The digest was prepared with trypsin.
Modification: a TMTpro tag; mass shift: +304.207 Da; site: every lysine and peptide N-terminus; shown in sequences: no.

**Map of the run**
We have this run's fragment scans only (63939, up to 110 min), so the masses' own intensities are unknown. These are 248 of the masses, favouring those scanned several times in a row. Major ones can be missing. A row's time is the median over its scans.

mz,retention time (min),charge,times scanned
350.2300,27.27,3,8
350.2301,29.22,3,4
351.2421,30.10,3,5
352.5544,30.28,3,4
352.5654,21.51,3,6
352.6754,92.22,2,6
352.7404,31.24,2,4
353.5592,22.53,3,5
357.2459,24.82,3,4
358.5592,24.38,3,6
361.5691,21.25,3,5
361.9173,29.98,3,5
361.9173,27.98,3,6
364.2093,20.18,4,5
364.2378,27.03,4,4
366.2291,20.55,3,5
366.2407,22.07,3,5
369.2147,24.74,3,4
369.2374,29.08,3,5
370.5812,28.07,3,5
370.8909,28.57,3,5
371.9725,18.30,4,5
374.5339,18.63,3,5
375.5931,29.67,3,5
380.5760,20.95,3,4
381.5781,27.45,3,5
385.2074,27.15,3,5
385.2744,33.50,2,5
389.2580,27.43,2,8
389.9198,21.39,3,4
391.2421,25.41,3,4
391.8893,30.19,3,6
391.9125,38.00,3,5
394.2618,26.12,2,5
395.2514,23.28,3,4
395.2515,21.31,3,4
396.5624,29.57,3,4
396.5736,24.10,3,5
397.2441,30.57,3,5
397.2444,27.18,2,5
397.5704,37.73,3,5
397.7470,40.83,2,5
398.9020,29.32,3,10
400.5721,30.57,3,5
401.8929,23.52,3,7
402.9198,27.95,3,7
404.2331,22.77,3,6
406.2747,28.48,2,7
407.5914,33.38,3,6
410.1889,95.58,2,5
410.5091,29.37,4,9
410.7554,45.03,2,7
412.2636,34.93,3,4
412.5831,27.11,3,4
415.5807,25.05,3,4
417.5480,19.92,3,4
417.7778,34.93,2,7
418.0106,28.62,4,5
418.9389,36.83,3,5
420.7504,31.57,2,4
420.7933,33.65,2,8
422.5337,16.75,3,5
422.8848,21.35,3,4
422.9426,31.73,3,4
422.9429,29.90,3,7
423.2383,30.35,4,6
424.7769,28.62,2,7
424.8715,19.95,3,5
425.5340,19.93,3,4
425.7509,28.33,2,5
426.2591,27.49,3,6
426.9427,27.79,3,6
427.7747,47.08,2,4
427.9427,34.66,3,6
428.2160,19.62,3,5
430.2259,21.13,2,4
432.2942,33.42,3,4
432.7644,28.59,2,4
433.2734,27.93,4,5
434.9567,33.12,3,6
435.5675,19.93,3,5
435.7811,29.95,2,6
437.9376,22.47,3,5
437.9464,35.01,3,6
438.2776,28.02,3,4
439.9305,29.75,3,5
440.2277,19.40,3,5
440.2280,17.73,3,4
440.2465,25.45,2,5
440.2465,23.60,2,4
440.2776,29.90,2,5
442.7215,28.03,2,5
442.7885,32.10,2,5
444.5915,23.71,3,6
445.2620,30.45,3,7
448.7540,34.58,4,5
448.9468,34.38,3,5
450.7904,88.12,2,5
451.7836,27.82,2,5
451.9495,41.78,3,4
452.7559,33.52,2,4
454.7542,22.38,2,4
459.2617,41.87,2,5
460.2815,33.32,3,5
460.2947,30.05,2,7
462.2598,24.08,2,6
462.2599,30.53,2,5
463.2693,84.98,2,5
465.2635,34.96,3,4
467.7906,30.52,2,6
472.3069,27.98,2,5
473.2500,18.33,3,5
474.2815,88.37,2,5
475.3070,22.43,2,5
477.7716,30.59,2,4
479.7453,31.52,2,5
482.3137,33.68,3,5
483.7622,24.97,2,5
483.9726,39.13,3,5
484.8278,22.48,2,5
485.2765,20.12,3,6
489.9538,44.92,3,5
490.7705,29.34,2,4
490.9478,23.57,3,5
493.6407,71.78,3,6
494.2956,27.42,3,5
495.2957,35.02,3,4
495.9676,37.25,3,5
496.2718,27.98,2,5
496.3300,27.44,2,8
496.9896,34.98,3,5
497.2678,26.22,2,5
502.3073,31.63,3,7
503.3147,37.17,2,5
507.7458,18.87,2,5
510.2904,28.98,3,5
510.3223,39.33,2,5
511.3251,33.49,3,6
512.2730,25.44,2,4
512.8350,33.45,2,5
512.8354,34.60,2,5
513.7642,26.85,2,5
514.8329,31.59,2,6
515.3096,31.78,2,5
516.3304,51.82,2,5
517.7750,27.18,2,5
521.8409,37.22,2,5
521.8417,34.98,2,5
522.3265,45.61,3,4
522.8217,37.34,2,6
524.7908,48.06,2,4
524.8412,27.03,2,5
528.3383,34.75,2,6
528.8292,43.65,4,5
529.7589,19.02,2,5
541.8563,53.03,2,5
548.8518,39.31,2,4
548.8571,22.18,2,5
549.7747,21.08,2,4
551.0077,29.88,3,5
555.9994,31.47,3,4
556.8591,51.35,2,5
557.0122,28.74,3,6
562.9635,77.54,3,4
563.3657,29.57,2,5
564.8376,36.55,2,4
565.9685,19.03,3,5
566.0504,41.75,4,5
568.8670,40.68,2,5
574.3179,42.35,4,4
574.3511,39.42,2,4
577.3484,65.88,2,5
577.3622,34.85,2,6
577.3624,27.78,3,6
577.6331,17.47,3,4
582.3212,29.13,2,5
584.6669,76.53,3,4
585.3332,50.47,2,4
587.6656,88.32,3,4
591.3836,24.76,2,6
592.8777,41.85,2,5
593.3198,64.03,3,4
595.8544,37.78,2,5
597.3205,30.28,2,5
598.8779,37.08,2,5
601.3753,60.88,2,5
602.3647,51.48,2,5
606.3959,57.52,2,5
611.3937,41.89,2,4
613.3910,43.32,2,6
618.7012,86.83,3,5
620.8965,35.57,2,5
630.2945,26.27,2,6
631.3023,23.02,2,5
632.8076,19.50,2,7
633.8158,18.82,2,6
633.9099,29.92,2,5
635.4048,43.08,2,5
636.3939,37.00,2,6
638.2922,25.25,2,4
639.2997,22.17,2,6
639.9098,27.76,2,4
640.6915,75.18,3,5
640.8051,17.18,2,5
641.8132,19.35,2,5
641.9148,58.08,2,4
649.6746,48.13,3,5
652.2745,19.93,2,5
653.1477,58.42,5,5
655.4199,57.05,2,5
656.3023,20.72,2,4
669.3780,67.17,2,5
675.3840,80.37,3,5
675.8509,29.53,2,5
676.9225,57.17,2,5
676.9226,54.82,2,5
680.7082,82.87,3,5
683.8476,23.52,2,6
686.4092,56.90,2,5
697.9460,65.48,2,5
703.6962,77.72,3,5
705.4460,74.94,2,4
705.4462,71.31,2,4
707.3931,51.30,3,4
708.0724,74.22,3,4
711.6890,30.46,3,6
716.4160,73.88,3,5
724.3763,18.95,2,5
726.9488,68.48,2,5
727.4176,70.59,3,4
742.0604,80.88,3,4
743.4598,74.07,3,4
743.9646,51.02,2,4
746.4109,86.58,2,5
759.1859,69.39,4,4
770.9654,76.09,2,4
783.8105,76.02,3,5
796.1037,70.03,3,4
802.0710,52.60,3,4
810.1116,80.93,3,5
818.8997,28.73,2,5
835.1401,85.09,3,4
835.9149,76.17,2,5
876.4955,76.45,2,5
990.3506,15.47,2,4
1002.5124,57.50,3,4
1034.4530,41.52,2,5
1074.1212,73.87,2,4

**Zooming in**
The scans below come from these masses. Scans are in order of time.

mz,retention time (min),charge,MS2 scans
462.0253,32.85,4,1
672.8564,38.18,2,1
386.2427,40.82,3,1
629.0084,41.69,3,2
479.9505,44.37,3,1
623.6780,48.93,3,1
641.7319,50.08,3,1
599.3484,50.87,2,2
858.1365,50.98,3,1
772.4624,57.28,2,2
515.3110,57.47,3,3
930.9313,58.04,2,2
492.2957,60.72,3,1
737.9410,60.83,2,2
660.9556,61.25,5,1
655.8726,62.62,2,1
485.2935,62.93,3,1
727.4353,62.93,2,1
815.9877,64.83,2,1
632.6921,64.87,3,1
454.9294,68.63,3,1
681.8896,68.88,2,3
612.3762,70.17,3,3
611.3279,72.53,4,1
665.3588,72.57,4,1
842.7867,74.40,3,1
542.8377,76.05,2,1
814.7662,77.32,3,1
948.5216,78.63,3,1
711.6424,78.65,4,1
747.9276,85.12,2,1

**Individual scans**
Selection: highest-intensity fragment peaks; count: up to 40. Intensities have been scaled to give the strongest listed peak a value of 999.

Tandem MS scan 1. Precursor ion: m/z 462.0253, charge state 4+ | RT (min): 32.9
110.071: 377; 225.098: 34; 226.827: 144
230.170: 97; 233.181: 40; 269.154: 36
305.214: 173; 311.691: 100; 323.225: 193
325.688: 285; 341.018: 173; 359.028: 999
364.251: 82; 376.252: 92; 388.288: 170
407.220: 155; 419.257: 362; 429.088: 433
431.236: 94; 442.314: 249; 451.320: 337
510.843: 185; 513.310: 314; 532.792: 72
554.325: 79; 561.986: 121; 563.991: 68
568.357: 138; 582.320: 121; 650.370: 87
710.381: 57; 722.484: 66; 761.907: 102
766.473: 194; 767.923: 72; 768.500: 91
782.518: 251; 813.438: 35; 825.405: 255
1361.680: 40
Ion assignments:
451.320 → y1 +K
442.314 → y2++ +K
510.843 → y3++ +H
568.357 → y4++ +D
419.257 → b1 +N
582.320 → b2 +Y
710.381 → b3 +Q
825.405 → b4 +D
554.325 → a2
110.071 → immonium H
305.214 → tag ion
What it could be:
1. NYQDHKK (almost certain, 99%)

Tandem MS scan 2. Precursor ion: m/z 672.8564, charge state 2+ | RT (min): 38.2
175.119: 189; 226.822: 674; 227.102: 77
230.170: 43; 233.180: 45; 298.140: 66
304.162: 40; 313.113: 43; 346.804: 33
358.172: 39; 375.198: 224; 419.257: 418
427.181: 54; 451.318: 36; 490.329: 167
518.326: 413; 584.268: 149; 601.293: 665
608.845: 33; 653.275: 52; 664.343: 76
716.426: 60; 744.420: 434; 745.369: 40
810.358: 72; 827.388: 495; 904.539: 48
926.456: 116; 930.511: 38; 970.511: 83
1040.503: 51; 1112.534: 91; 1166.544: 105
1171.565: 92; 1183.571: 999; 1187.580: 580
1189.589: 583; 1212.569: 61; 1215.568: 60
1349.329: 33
Ion assignments:
175.119 → y1 +R
304.162 → y2 +E
375.198 → y3 +A
601.293 → y5 +PE
827.388 → y7 +PE
926.456 → y8 +V
419.257 → b1 +N
518.326 → b2 +V
744.420 → b4 +PE
970.511 → b6 +PE
358.172 → y3-NH3
584.268 → y5-NH3
810.358 → y7-NH3
490.329 → a2
716.426 → a4
664.343 → p-NH3++
227.102 → PE internal
298.140 → PEA internal
427.181 → EPEA internal
653.275 → PEPEAE internal
What it could be:
1. NVPEPEAER (almost certain, 99%)

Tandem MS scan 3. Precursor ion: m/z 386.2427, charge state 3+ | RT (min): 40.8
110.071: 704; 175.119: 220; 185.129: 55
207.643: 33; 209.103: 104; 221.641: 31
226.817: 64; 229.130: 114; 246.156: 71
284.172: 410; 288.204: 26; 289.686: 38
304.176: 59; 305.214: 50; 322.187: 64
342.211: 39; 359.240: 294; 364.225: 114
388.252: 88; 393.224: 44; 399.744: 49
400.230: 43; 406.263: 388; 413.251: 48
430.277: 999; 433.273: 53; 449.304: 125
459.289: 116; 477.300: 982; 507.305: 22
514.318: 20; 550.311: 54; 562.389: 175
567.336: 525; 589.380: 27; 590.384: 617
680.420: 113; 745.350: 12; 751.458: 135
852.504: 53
Ion assignments:
175.119 → y1 +R
246.156 → y2 +A
359.240 → y3 +L
430.277 → y4 +A
567.336 → y5 +H
284.172 → y5++
680.420 → y6 +I
751.458 → y7 +A
406.263 → b1 +T
477.300 → b2 +A
590.384 → b3 +I
364.225 → b4++ +H
399.744 → b5++ +A
229.130 → y2-NH3
342.211 → y3-NH3
413.251 → y4-NH3
550.311 → y5-NH3
459.289 → b2-H2O
449.304 → a2
562.389 → a3
185.129 → AI internal
209.103 → HA internal
322.187 → AIH internal
393.224 → AIHA internal
110.071 → immonium H
305.214 → tag ion
What it could be:
1. TAIHALAR (almost certain, 99%)

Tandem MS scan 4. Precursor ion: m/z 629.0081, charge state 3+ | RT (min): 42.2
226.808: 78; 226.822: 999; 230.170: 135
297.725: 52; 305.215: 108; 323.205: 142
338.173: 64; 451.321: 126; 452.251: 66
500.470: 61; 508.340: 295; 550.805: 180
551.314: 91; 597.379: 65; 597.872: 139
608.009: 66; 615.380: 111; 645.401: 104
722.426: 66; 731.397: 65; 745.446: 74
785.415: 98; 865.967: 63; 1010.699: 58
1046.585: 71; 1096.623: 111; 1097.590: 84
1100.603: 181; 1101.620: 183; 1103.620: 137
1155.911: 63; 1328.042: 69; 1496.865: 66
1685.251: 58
Ion assignments:
451.321 → y1 +K
508.340 → y2 +G
645.401 → y3 +H
323.205 → y3++
1100.603 → y7
550.805 → y7++
452.251 → b1 +M[Oxidation]
551.314 → b2 +V
785.415 → b4 +YA
305.215 → tag ion
What it could be:
1. M[Oxidation]VYAPTQEHGK (almost certain, 99%)

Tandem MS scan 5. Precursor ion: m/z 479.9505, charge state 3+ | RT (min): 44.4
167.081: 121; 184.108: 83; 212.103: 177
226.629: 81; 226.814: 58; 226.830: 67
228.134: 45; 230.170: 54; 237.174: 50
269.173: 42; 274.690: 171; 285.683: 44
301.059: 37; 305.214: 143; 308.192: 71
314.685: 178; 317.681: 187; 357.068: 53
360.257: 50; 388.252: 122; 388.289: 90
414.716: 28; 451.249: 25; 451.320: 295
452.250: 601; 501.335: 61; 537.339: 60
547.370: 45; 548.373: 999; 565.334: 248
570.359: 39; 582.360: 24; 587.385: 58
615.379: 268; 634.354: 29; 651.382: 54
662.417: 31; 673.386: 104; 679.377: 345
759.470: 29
Ion assignments:
451.320 → y1 +K
548.373 → y2 +P
274.690 → y2++
662.417 → y3 +N
759.470 → y4 +P
452.250 → b1 +M[Oxidation]
565.334 → b2 +I
679.377 → b3 +N
501.335 → b2-CH4SO
615.379 → b3-CH4SO
537.339 → a2
651.382 → a3
184.108 → NP-CO internal
212.103 → NP internal
228.134 → IN internal
305.214 → tag ion
What it could be:
1. M[Oxidation]INPNPK (almost certain, 99%)

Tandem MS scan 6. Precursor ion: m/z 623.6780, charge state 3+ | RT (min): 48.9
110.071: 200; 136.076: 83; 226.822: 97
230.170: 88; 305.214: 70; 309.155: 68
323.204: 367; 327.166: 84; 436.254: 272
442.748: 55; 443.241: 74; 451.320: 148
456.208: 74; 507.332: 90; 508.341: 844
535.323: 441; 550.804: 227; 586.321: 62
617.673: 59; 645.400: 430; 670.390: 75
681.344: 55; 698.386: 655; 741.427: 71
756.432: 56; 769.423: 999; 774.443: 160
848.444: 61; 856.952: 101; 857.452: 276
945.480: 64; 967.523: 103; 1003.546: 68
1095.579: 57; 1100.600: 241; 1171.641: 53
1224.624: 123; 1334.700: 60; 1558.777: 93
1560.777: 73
Relative to scan 4, this peptide measures about 15.99 Da lighter. Shared peaks include that scan's y1, y2, y3, y3++, y7 and y7++. Moved by the same mass: scan 4's b1 to 436.254, b2 to 535.323, b4 to 769.423.
Ion assignments:
451.320 → y1 +K
508.341 → y2 +G
645.400 → y3 +H
323.204 → y3++
774.443 → y4 +E
1003.546 → y6 +TQ
1100.600 → y7 +P
550.804 → y7++
1171.641 → y8 +A
586.321 → y8++
1334.700 → y9 +Y
436.254 → b1 +M
535.323 → b2 +V
698.386 → b3 +Y
769.423 → b4 +A
967.523 → b6 +PT
1095.579 → b7 +Q
1224.624 → b8 +E
681.344 → b9++ +H
756.432 → y4-H2O
442.748 → y5-H2O++
443.241 → y5-NH3++
507.332 → a2
670.390 → a3
741.427 → a4
617.673 → p-H2O+++
309.155 → PTQ-H2O internal
327.166 → PTQ internal
456.208 → PTQE internal
110.071 → immonium H
136.076 → immonium Y
305.214 → tag ion
What it could be:
1. MVYAPTQEHGK (almost certain, 99%)

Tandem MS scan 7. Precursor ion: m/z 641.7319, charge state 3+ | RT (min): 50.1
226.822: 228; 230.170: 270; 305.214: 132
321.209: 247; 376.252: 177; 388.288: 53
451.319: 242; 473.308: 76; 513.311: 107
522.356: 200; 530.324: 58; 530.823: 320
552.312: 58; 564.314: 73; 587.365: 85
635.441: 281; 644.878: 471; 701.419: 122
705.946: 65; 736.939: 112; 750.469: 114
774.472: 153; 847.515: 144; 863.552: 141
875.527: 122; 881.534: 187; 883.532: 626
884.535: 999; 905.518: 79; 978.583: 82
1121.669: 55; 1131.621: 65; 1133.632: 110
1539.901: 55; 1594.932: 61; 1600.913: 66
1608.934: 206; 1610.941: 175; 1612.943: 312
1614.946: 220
Ion assignments:
451.319 → y1 +K
522.356 → y2 +A
635.441 → y3 +L
750.469 → y4 +D
863.552 → y5 +L
978.583 → y6 +D
705.946 → y7++ +K
774.472 → y8++ +H
376.252 → b1 +A
513.311 → b2 +H
473.308 → b3++ +K
530.823 → b4++ +D
587.365 → b5++ +L
644.878 → b6++ +D
701.419 → b7++ +L
736.939 → b8++ +A
305.214 → tag ion
What it could be:
1. AHKDLDLAK (almost certain, 99%)

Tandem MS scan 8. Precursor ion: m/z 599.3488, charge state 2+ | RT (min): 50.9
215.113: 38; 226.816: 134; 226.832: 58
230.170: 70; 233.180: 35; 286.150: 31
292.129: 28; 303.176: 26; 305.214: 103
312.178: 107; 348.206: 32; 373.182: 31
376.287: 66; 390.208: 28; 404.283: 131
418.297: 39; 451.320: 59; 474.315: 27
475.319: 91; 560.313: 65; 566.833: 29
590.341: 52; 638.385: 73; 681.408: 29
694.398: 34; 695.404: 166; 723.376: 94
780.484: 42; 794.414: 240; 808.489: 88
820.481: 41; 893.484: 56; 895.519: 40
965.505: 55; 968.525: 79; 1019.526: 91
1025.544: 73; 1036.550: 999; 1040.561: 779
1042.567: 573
Ion assignments:
303.176 → y3 +AGR
390.208 → y4 +S
560.313 → y6 +GL
723.376 → y7 +Y
794.414 → y8 +A
404.283 → b1 +V
475.319 → b2 +A
638.385 → b3 +Y
695.404 → b4 +G
808.489 → b5 +L
895.519 → b6 +S
215.113 → y2-NH3
286.150 → y3-NH3
373.182 → y4-NH3
376.287 → a1
590.341 → p-H2O++
292.129 → AYG internal
305.214 → tag ion
What it could be:
1. VAYGLSAGR (almost certain, 99%)

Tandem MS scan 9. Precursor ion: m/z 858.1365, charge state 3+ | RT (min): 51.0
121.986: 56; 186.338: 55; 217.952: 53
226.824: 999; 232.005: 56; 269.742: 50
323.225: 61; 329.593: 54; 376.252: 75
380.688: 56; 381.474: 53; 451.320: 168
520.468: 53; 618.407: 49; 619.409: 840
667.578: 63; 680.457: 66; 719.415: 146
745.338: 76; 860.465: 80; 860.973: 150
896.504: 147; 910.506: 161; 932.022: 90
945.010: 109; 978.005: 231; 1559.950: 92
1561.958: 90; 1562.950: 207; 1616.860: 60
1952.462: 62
Ion assignments: no assignments
What it could be: unknown

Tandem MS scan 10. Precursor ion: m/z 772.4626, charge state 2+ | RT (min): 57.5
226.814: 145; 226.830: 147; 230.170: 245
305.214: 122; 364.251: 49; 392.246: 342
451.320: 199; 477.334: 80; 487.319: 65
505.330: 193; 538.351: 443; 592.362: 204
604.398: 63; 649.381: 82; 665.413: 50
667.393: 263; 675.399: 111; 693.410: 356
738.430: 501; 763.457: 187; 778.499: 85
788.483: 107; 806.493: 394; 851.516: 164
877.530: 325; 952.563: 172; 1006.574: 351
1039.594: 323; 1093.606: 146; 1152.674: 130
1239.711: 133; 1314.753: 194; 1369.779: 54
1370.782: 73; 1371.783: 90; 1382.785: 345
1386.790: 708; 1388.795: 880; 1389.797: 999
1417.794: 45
Ion assignments:
451.320 → y1 +K
538.351 → y2 +S
667.393 → y3 +E
738.430 → y4 +A
851.516 → y5 +I
952.563 → y6 +T
1039.594 → y7 +S
1152.674 → y8 +I
392.246 → b1 +S
505.330 → b2 +I
592.362 → b3 +S
693.410 → b4 +T
806.493 → b5 +I
877.530 → b6 +A
1006.574 → b7 +E
1093.606 → b8 +S
649.381 → y3-H2O
487.319 → b2-H2O
675.399 → b4-H2O
788.483 → b5-H2O
364.251 → a1
477.334 → a2
665.413 → a4
778.499 → a5
763.457 → p-H2O++
305.214 → tag ion
What it could be:
1. SISTIAESK (almost certain, 99%)

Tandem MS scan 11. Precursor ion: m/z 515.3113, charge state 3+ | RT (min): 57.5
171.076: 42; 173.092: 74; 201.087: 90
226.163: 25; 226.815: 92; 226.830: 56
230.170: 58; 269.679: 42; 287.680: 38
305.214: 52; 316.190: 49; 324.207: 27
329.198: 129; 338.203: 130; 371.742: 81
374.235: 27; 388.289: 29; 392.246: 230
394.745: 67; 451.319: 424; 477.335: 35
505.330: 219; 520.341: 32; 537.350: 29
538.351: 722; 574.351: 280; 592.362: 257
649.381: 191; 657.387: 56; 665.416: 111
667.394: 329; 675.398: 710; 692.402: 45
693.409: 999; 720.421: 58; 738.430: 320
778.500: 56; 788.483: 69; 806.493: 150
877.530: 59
The same neutral mass as scan 10, at another charge and at about the same time. Shared peaks include scan 10's b3, b4, b5, b6, y1, y2, y3 and y4.
Ion assignments:
451.319 → y1 +K
226.163 → y1++
538.351 → y2 +S
269.679 → y2++
667.394 → y3 +E
738.430 → y4 +A
392.246 → b1 +S
505.330 → b2 +I
592.362 → b3 +S
693.409 → b4 +T
806.493 → b5 +I
877.530 → b6 +A
520.341 → y2-H2O
649.381 → y3-H2O
720.421 → y4-H2O
574.351 → b3-H2O
675.398 → b4-H2O
788.483 → b5-H2O
477.335 → a2
665.416 → a4
778.500 → a5
173.092 → AE-CO internal
201.087 → AE internal
305.214 → tag ion
What it could be:
1. SISTIAESK (almost certain, 99%)

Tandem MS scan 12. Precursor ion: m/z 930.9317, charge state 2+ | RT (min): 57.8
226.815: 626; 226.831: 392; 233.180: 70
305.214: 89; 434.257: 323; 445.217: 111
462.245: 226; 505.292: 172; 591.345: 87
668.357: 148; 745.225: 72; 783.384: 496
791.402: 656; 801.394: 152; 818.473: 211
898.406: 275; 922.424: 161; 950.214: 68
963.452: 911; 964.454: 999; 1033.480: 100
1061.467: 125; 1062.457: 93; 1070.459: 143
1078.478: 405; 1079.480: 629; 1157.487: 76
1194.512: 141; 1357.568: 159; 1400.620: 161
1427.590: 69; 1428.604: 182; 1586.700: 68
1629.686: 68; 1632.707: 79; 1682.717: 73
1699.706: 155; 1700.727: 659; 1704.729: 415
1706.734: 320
Ion assignments:
462.245 → y3 +WTR
791.402 → y6 +SIE
963.452 → y8 +GD
1078.478 → y9 +N[Deamidated]
1427.590 → y12 +AYD
434.257 → b1 +E
505.292 → b2 +A
668.357 → b3 +Y
783.384 → b4 +D
898.406 → b5 +N[Deamidated]
1070.459 → b7 +GD
1157.487 → b8 +S
445.217 → y3-NH3
922.424 → p-NH3++
305.214 → tag ion
964.454 → y8 isotope
What it could be:
1. EAYDN[Deamidated]GDSIEWTR (almost certain, 99%)

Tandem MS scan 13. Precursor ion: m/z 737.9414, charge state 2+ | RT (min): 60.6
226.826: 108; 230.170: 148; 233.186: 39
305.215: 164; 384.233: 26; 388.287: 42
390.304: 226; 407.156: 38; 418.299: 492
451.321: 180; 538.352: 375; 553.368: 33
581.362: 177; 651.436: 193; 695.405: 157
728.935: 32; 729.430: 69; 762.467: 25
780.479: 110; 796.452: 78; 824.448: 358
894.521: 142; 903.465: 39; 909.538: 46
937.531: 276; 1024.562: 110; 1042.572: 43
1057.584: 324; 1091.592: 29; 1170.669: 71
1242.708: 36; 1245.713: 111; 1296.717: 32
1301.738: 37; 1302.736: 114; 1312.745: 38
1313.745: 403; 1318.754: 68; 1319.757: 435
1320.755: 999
Ion assignments:
451.321 → y1 +K
538.352 → y2 +S
651.436 → y3 +I
780.479 → y4 +E
894.521 → y5 +N
1057.584 → y6 +Y
418.299 → b1 +I
581.362 → b2 +Y
695.405 → b3 +N
824.448 → b4 +E
937.531 → b5 +I
1024.562 → b6 +S
762.467 → y4-H2O
390.304 → a1
553.368 → a2
796.452 → a4
909.538 → a5
728.935 → p-H2O++
729.430 → p-NH3++
407.156 → YNE internal
305.215 → tag ion
What it could be:
1. IYNEISK (almost certain, 99%)

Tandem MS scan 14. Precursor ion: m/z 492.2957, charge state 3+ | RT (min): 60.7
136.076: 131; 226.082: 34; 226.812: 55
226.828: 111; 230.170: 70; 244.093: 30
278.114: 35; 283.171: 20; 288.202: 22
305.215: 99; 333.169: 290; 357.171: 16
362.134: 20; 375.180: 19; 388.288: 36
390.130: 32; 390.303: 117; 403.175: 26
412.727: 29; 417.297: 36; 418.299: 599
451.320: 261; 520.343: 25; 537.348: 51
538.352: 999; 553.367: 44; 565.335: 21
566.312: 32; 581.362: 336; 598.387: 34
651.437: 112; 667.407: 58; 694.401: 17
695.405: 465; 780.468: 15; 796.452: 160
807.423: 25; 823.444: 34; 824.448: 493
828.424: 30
Same neutral mass as scan 13, in a different charge state and at about the same time. Recurring here: that scan's b1, b2, b3, b4, y1, y2 and y3.
Ion assignments:
451.320 → y1 +K
538.352 → y2 +S
651.437 → y3 +I
418.299 → b1 +I
581.362 → b2 +Y
695.405 → b3 +N
824.448 → b4 +E
520.343 → y2-H2O
807.423 → b4-NH3
390.303 → a1
553.367 → a2
667.407 → a3
796.452 → a4
226.082 → NE-H2O internal
244.093 → NE internal
278.114 → YN internal
136.076 → immonium Y
305.215 → tag ion
What it could be:
1. IYNEISK (almost certain, 99%)

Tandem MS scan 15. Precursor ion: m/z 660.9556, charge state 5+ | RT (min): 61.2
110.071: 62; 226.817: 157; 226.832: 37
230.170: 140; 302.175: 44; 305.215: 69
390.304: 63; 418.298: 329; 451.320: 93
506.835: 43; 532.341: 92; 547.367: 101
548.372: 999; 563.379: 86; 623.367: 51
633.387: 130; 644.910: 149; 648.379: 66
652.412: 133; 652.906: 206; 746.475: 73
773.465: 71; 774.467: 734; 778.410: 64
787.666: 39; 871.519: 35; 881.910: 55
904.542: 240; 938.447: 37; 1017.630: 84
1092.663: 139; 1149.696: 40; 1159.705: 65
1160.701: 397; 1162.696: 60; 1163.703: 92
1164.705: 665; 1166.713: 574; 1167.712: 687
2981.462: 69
Ion assignments:
451.320 → y1 +K
506.835 → y3++ +EK
563.379 → y4++ +L
644.910 → y5++ +Y
623.367 → y11+++
418.298 → b1 +I
778.410 → b4 +MND
881.910 → b13++
938.447 → b14++ +I
390.304 → a1
110.071 → immonium H
305.215 → tag ion
What it could be:
1. IMNDENFQHGGTNIHYLEKK (highly likely, 90%)

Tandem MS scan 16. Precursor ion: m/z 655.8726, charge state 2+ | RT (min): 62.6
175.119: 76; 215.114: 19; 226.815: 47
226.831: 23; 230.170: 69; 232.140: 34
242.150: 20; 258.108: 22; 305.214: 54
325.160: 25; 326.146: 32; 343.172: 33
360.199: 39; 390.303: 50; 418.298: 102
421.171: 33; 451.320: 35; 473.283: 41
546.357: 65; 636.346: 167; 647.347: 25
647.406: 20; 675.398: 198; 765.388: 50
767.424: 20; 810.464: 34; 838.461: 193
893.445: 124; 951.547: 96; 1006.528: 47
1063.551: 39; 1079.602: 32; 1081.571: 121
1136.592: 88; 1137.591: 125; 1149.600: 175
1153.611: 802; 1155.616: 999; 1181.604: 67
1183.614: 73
Ion assignments:
175.119 → y1 +R
232.140 → y2 +G
360.199 → y3 +Q
473.283 → y4 +L
636.346 → y5 +Y
765.388 → y6 +E
893.445 → y7 +Q
418.298 → b1 +L
546.357 → b2 +Q
675.398 → b3 +E
838.461 → b4 +Y
951.547 → b5 +L
1079.602 → b6 +Q
215.114 → y2-NH3
343.172 → y3-NH3
390.303 → a1
647.406 → a3
810.464 → a4
421.171 → QEY internal
305.214 → tag ion
What it could be:
1. LQEYLQGR (almost certain, 99%)

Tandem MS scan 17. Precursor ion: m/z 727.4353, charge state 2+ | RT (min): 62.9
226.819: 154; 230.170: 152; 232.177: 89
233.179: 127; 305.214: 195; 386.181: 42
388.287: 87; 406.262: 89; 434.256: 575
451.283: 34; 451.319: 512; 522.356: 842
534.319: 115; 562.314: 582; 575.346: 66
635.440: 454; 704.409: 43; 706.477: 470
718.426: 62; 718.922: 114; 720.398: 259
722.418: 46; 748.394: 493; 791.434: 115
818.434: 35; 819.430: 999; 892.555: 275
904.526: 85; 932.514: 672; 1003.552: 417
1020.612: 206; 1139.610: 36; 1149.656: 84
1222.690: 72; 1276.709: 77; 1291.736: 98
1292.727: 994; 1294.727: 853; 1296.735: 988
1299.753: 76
Ion assignments:
451.319 → y1 +K
522.356 → y2 +A
635.440 → y3 +I
706.477 → y4 +A
892.555 → y5 +W
1020.612 → y6 +Q
434.256 → b1 +E
562.314 → b2 +Q
748.394 → b3 +W
819.430 → b4 +A
932.514 → b5 +I
1003.552 → b6 +A
406.262 → a1
534.319 → a2
720.398 → a3
791.434 → a4
718.426 → p-H2O++
718.922 → p-NH3++
386.181 → QWA internal
305.214 → tag ion
What it could be:
1. EQWAIAK (almost certain, 99%)

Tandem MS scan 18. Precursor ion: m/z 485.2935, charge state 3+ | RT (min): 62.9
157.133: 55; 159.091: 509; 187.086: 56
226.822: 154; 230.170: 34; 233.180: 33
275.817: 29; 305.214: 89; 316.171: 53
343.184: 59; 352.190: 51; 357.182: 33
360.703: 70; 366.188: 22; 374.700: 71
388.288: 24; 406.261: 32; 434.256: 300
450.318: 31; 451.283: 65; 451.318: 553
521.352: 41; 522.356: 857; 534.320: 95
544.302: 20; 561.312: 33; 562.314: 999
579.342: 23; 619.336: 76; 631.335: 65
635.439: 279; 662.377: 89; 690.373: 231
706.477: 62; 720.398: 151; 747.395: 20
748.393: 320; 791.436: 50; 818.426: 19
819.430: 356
The same neutral mass as scan 17, in a different charge state and at about the same time. Recurring here: scan 17's b1, b2, b3, b4, y1, y2, y3 and y4.
Ion assignments:
451.318 → y1 +K
522.356 → y2 +A
635.439 → y3 +I
706.477 → y4 +A
434.256 → b1 +E
562.314 → b2 +Q
748.393 → b3 +W
819.430 → b4 +A
544.302 → b2-H2O
406.261 → a1
534.320 → a2
720.398 → a3
791.436 → a4
159.091 → immonium W
305.214 → tag ion
What it could be:
1. EQWAIAK (almost certain, 99%)

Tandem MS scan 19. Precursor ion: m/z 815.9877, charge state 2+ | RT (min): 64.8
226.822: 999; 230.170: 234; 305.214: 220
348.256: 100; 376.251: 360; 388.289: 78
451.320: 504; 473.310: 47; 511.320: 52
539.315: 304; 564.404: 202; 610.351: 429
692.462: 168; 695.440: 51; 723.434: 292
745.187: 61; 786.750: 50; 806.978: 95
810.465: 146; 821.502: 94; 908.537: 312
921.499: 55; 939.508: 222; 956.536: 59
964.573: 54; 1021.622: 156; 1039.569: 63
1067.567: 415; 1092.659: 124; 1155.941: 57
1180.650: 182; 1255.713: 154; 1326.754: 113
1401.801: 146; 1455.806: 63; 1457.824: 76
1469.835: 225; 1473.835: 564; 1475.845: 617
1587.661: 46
Ion assignments:
451.320 → y1 +K
564.404 → y2 +L
692.462 → y3 +Q
821.502 → y4 +E
908.537 → y5 +S
1021.622 → y6 +L
511.320 → y6++
1092.659 → y7 +A
1255.713 → y8 +Y
376.251 → b1 +A
539.315 → b2 +Y
610.351 → b3 +A
723.434 → b4 +L
810.465 → b5 +S
939.508 → b6 +E
1067.567 → b7 +Q
1180.650 → b8 +L
921.499 → b6-H2O
348.256 → a1
695.440 → a4
1039.569 → a7
806.978 → p-H2O++
305.214 → tag ion
What it could be:
1. AYALSEQLK (almost certain, 99%)

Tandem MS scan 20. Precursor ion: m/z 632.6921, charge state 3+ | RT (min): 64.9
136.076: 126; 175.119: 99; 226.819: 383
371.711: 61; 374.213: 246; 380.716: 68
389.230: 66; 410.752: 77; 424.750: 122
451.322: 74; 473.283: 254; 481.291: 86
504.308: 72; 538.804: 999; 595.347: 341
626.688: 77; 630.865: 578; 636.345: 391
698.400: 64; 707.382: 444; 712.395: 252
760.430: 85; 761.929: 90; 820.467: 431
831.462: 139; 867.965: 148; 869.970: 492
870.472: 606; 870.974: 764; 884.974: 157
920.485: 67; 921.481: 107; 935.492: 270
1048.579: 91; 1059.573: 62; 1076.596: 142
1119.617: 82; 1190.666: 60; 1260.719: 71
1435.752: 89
Ion assignments:
175.119 → y1 +R
374.213 → y4 +AAG
473.283 → y5 +V
636.345 → y6 +Y
707.382 → y7 +A
820.467 → y8 +L
935.492 → y9 +D
1048.579 → y10 +L
1119.617 → y11 +A
1435.752 → y15
389.230 → b5++
424.750 → b6++ +A
481.291 → b7++ +L
1076.596 → b8 +D
538.804 → b8++
595.347 → b9++ +L
1260.719 → b10 +A
630.865 → b10++
712.395 → b11++ +Y
761.929 → b12++ +V
760.430 → b5-NH3
380.716 → b5-NH3++
831.462 → b6-NH3
1059.573 → b8-NH3
626.688 → p-H2O+++
136.076 → immonium Y
What it could be:
1. RTGSAALDLAYVAAGR (almost certain, 99%)

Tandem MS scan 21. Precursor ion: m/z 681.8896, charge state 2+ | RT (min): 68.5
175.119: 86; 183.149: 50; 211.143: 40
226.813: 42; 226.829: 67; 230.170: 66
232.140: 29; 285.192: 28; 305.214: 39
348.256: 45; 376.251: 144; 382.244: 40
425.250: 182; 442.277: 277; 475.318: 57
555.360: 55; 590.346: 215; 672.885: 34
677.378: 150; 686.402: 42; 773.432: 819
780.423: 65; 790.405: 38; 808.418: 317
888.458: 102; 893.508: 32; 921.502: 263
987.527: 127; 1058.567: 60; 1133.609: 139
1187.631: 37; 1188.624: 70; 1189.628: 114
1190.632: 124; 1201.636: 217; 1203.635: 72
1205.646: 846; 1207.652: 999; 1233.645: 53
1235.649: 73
Ion assignments:
175.119 → y1 +R
232.140 → y2 +G
442.277 → y4 +PI
555.360 → y5 +I
686.402 → y6 +M
773.432 → y7 +S
888.458 → y8 +D
987.527 → y9 +V
376.251 → b1 +A
475.318 → b2 +V
590.346 → b3 +D
677.378 → b4 +S
808.418 → b5 +M
921.502 → b6 +I
425.250 → y4-NH3
790.405 → b5-H2O
348.256 → a1
780.423 → a5
893.508 → a6
672.885 → p-H2O++
183.149 → IP-CO internal
211.143 → IP internal
305.214 → tag ion
What it could be:
1. AVDSMIPIGR (almost certain, 99%)

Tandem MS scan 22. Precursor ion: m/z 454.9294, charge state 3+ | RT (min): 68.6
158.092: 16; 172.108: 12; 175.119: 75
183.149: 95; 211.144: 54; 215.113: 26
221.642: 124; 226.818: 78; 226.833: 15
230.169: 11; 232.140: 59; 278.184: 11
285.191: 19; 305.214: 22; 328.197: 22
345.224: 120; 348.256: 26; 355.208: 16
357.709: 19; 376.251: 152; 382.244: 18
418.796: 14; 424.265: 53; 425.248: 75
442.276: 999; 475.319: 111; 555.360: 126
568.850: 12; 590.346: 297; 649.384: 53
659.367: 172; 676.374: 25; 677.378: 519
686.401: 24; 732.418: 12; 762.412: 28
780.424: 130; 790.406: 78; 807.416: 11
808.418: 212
Same neutral mass as scan 21, at another charge and at about the same time. Recurring here: scan 21's b3, b4, b5, y1, y2, y4, y5 and y6.
Ion assignments:
175.119 → y1 +R
232.140 → y2 +G
345.224 → y3 +I
442.276 → y4 +P
221.642 → y4++
555.360 → y5 +I
278.184 → y5++
686.401 → y6 +M
376.251 → b1 +A
475.319 → b2 +V
590.346 → b3 +D
677.378 → b4 +S
808.418 → b5 +M
158.092 → y1-NH3
215.113 → y2-NH3
328.197 → y3-NH3
424.265 → y4-H2O
425.248 → y4-NH3
659.367 → b4-H2O
790.406 → b5-H2O
348.256 → a1
649.384 → a4
780.424 → a5
183.149 → IP-CO internal
211.144 → IP internal
305.214 → tag ion
What it could be:
1. AVDSMIPIGR (almost certain, 99%)

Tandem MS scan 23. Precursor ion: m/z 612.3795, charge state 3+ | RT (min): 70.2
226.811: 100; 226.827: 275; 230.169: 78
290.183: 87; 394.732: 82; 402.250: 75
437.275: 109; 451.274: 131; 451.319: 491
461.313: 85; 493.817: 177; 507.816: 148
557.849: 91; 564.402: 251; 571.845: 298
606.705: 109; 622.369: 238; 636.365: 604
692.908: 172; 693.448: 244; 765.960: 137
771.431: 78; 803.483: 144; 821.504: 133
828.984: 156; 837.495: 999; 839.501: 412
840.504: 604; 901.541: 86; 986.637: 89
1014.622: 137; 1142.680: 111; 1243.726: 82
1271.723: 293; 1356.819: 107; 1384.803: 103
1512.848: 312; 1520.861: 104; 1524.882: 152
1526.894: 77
Ion assignments:
451.319 → y1 +K
564.402 → y2 +I
693.448 → y3 +E
821.504 → y4 +Q
461.313 → b1 +R
394.732 → b4++ +PET
901.541 → b5 +L
451.274 → b5++
1014.622 → b6 +L
507.816 → b6++
1142.680 → b7 +Q
571.845 → b7++
1271.723 → b8 +E
636.365 → b8++
1384.803 → b9 +I
692.908 → b9++
402.250 → y4-H2O++
771.431 → b4-NH3
1243.726 → a8
1356.819 → a9
606.705 → p-NH3+++
What it could be:
1. RPETLLQEIK (almost certain, 99%)

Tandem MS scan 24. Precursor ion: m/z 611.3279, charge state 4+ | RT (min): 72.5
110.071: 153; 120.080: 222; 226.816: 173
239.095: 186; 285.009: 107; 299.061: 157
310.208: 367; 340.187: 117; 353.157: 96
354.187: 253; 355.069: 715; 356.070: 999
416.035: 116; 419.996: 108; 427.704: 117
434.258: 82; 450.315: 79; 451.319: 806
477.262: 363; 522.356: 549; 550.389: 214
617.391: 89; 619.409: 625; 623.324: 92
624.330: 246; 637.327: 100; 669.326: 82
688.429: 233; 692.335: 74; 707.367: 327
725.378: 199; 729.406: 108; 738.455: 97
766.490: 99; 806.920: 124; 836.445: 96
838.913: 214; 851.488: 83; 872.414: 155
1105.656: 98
Ion assignments:
451.319 → y1 +K
522.356 → y2 +A
619.409 → y3 +P
310.208 → y3++
1105.656 → y7
729.406 → y11++
477.262 → b2 +GD
624.330 → b3 +F
725.378 → b4 +T
872.414 → b5 +M[Oxidation]
669.326 → b10++
838.913 → b13++ +PIE
707.367 → b4-H2O
340.187 → PIE internal
353.157 → GGTH internal
110.071 → immonium H
120.080 → immonium F
What it could be:
1. GDFTM[Oxidation]IGGTHPIEFPAK (almost certain, 99%)

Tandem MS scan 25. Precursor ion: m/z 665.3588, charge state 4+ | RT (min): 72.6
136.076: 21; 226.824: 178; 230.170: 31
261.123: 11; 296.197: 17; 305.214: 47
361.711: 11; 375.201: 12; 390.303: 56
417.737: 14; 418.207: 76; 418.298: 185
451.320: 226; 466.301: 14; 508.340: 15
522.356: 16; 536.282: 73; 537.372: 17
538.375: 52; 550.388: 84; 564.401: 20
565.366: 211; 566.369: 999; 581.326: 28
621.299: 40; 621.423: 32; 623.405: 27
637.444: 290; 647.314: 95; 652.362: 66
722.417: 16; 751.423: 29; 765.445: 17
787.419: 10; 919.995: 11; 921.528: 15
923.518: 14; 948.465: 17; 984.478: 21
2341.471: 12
Ion assignments:
451.320 → y1 +K
564.401 → y2 +I
621.423 → y3 +G
581.326 → b2 +FE
652.362 → b3 +A
765.445 → b4 +I
923.518 → b6 +SA
948.465 → b14++
136.076 → immonium Y
305.214 → tag ion
What it could be:
1. FEAISAYPIHGM[Oxidation]EEAAGIK (highly likely, 90%)

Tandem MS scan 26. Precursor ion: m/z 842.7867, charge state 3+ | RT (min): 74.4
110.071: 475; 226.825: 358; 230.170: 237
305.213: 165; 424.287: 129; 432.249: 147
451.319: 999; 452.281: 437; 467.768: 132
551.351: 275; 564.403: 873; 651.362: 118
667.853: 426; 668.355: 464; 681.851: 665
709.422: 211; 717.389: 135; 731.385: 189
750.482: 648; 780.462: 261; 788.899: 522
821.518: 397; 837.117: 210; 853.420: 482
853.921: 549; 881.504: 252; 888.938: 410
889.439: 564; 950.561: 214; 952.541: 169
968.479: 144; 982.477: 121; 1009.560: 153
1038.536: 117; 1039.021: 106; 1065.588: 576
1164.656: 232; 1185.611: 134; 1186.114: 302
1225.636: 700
Ion assignments:
451.319 → y1 +K
564.403 → y2 +L
750.482 → y3 +W
821.518 → y4 +A
950.561 → y5 +E
1065.588 → y6 +D
1164.656 → y7 +V
651.362 → y8++ +H
452.281 → b1 +F
551.351 → b2 +V
709.422 → b4 +GT
780.462 → b5 +A
881.504 → b6 +T
952.541 → b7 +A
1009.560 → b8 +G
1225.636 → b10 +TD
681.851 → b11++ +H
731.385 → b12++ +V
788.899 → b13++ +D
853.420 → b14++ +E
888.938 → b15++ +A
424.287 → a1
837.117 → p-NH3+++
110.071 → immonium H
305.213 → tag ion
853.921 → b14++ isotope
889.439 → b15++ isotope
What it could be:
1. FVGTATAGTDHVDEAWLK (almost certain, 99%)

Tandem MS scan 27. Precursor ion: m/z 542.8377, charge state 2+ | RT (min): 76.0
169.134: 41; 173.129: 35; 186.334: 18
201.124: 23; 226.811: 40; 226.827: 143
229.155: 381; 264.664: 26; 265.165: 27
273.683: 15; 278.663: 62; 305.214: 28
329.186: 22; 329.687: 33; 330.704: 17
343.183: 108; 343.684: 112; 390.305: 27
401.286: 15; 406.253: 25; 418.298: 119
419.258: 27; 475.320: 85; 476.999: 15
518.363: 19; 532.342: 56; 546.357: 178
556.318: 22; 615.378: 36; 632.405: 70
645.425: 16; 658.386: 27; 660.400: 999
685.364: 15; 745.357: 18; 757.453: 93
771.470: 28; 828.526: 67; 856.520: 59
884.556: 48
Ion assignments:
229.155 → y2 +PL
418.298 → b1 +L
475.320 → b2 +G
546.357 → b3 +A
660.400 → b4 +N
757.453 → b5 +P
856.520 → b6 +V
390.305 → a1
518.363 → a3
632.405 → a4
828.526 → a6
305.214 → tag ion
What it could be:
1. LGANPVPL (almost certain, 99%)

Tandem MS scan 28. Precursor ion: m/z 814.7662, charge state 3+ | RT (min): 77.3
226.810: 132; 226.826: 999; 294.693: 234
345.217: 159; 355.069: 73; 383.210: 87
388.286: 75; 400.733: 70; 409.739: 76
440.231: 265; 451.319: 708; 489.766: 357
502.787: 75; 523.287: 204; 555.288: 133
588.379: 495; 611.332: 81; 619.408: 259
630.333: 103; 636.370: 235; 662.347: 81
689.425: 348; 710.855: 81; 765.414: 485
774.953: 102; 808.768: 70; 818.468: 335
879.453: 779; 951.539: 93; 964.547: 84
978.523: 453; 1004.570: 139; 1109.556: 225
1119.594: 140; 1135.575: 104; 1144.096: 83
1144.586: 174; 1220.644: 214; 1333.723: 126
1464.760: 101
Ion assignments:
451.319 → y1 +K
588.379 → y2 +H
294.693 → y2++
689.425 → y3 +T
345.217 → y3++
818.468 → y4 +E
409.739 → y4++
1004.570 → y6 +SV
502.787 → y6++
1119.594 → y7 +D
1220.644 → y8 +T
1333.723 → y9 +L
1464.760 → y10 +M
523.287 → b2 +SM
636.370 → b3 +L
765.414 → b4 +E
879.453 → b5 +N
978.523 → b6 +V
1109.556 → b7 +M
400.733 → y4-H2O++
808.768 → p-H2O+++
What it could be:
1. SMLENVMLTDSVETHK (almost certain, 99%)

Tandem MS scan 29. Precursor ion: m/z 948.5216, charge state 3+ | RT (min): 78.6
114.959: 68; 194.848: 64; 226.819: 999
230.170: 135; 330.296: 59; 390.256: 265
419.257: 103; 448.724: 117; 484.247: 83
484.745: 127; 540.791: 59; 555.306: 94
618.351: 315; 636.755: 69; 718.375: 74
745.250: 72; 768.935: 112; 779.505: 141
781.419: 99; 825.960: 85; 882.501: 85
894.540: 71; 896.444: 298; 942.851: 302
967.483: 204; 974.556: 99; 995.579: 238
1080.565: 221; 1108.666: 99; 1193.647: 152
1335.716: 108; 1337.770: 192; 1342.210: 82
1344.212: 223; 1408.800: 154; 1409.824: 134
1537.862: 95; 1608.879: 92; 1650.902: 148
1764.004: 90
Ion assignments:
779.505 → y4
390.256 → y4++
894.540 → y5 +D
995.579 → y6 +T
1108.666 → y7 +I
1337.770 → y9 +TQ
1408.800 → y10 +A
768.935 → y11++ +Q
1650.902 → y12 +N
825.960 → y12++
1764.004 → y13 +L
882.501 → y13++
974.556 → y15++ +AL
419.257 → b1 +N
618.351 → b3 +AQ
781.419 → b4 +Y
896.444 → b5 +D
967.483 → b6 +A
1080.565 → b7 +L
1193.647 → b8 +L
942.851 → p-NH3+++
What it could be:
1. NAQYDALLNQATQITDATKR (almost certain, 99%)

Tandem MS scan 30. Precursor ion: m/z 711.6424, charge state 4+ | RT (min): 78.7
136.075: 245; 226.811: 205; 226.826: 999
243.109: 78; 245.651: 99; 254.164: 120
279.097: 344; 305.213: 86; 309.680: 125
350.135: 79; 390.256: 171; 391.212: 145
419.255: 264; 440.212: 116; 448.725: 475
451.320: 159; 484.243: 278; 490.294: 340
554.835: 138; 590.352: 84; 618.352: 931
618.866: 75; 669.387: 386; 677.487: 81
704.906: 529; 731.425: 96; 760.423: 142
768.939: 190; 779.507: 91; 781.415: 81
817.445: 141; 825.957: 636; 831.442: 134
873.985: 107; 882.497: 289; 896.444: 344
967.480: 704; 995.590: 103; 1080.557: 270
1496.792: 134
Same neutral mass as scan 29, at another charge and at about the same time. Recurring here: scan 29's b6, b7, y4, y4++, y6, y11++, y12++ and y13++.
Ion assignments:
779.507 → y4
390.256 → y4++
995.590 → y6 +TD
554.835 → y7++ +I
618.866 → y8++ +Q
669.387 → y9++ +T
704.906 → y10++ +A
768.939 → y11++ +Q
825.957 → y12++ +N
882.497 → y13++ +L
419.255 → b1 +N
490.294 → b2 +A
618.352 → b3 +Q
781.415 → b4 +Y
896.444 → b5 +D
967.480 → b6 +A
1080.557 → b7 +L
760.423 → y11-NH3++
817.445 → y12-NH3++
873.985 → y13-NH3++
590.352 → a3
243.109 → NQ internal
279.097 → YD internal
350.135 → YDA internal
136.075 → immonium Y
305.213 → tag ion
What it could be:
1. NAQYDALLNQATQITDATKR (almost certain, 99%)

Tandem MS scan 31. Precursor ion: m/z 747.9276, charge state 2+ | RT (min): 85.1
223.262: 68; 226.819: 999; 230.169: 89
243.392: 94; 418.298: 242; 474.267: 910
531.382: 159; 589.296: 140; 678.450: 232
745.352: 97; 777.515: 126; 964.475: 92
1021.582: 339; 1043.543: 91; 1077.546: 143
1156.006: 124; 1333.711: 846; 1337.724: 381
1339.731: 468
Ion assignments:
474.267 → y4
589.296 → y5 +D
964.475 → y8 +FVE
1077.546 → y9 +L
418.298 → b1 +L
531.382 → b2 +L
678.450 → b3 +F
777.515 → b4 +V
1021.582 → b6 +ED
What it could be:
1. LLFVEDIGER (almost certain, 99%)

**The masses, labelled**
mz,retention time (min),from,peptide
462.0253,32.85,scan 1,NYQDHKK
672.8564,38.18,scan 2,NVPEPEAER
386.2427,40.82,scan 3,TAIHALAR
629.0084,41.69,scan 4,M[Oxidation]VYAPTQEHGK
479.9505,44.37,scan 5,M[Oxidation]INPNPK
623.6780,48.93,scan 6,MVYAPTQEHGK
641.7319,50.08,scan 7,AHKDLDLAK
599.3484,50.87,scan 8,VAYGLSAGR
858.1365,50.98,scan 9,unknown
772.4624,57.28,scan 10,SISTIAESK
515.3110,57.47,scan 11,SISTIAESK
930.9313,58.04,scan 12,EAYDN[Deamidated]GDSIEWTR
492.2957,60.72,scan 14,IYNEISK
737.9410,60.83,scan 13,IYNEISK
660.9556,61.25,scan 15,IMNDENFQHGGTNIHYLEKK
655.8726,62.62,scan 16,LQEYLQGR
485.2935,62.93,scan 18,EQWAIAK
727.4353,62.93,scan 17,EQWAIAK
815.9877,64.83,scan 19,AYALSEQLK
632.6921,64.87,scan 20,RTGSAALDLAYVAAGR
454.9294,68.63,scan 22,AVDSMIPIGR
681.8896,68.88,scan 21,AVDSMIPIGR
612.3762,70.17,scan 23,RPETLLQEIK
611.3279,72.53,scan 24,GDFTM[Oxidation]IGGTHPIEFPAK
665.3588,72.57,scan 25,FEAISAYPIHGM[Oxidation]EEAAGIK
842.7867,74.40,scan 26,FVGTATAGTDHVDEAWLK
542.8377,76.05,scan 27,LGANPVPL
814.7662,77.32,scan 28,SMLENVMLTDSVETHK
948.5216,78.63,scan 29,NAQYDALLNQATQITDATKR
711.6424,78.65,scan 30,NAQYDALLNQATQITDATKR
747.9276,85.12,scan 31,LLFVEDIGER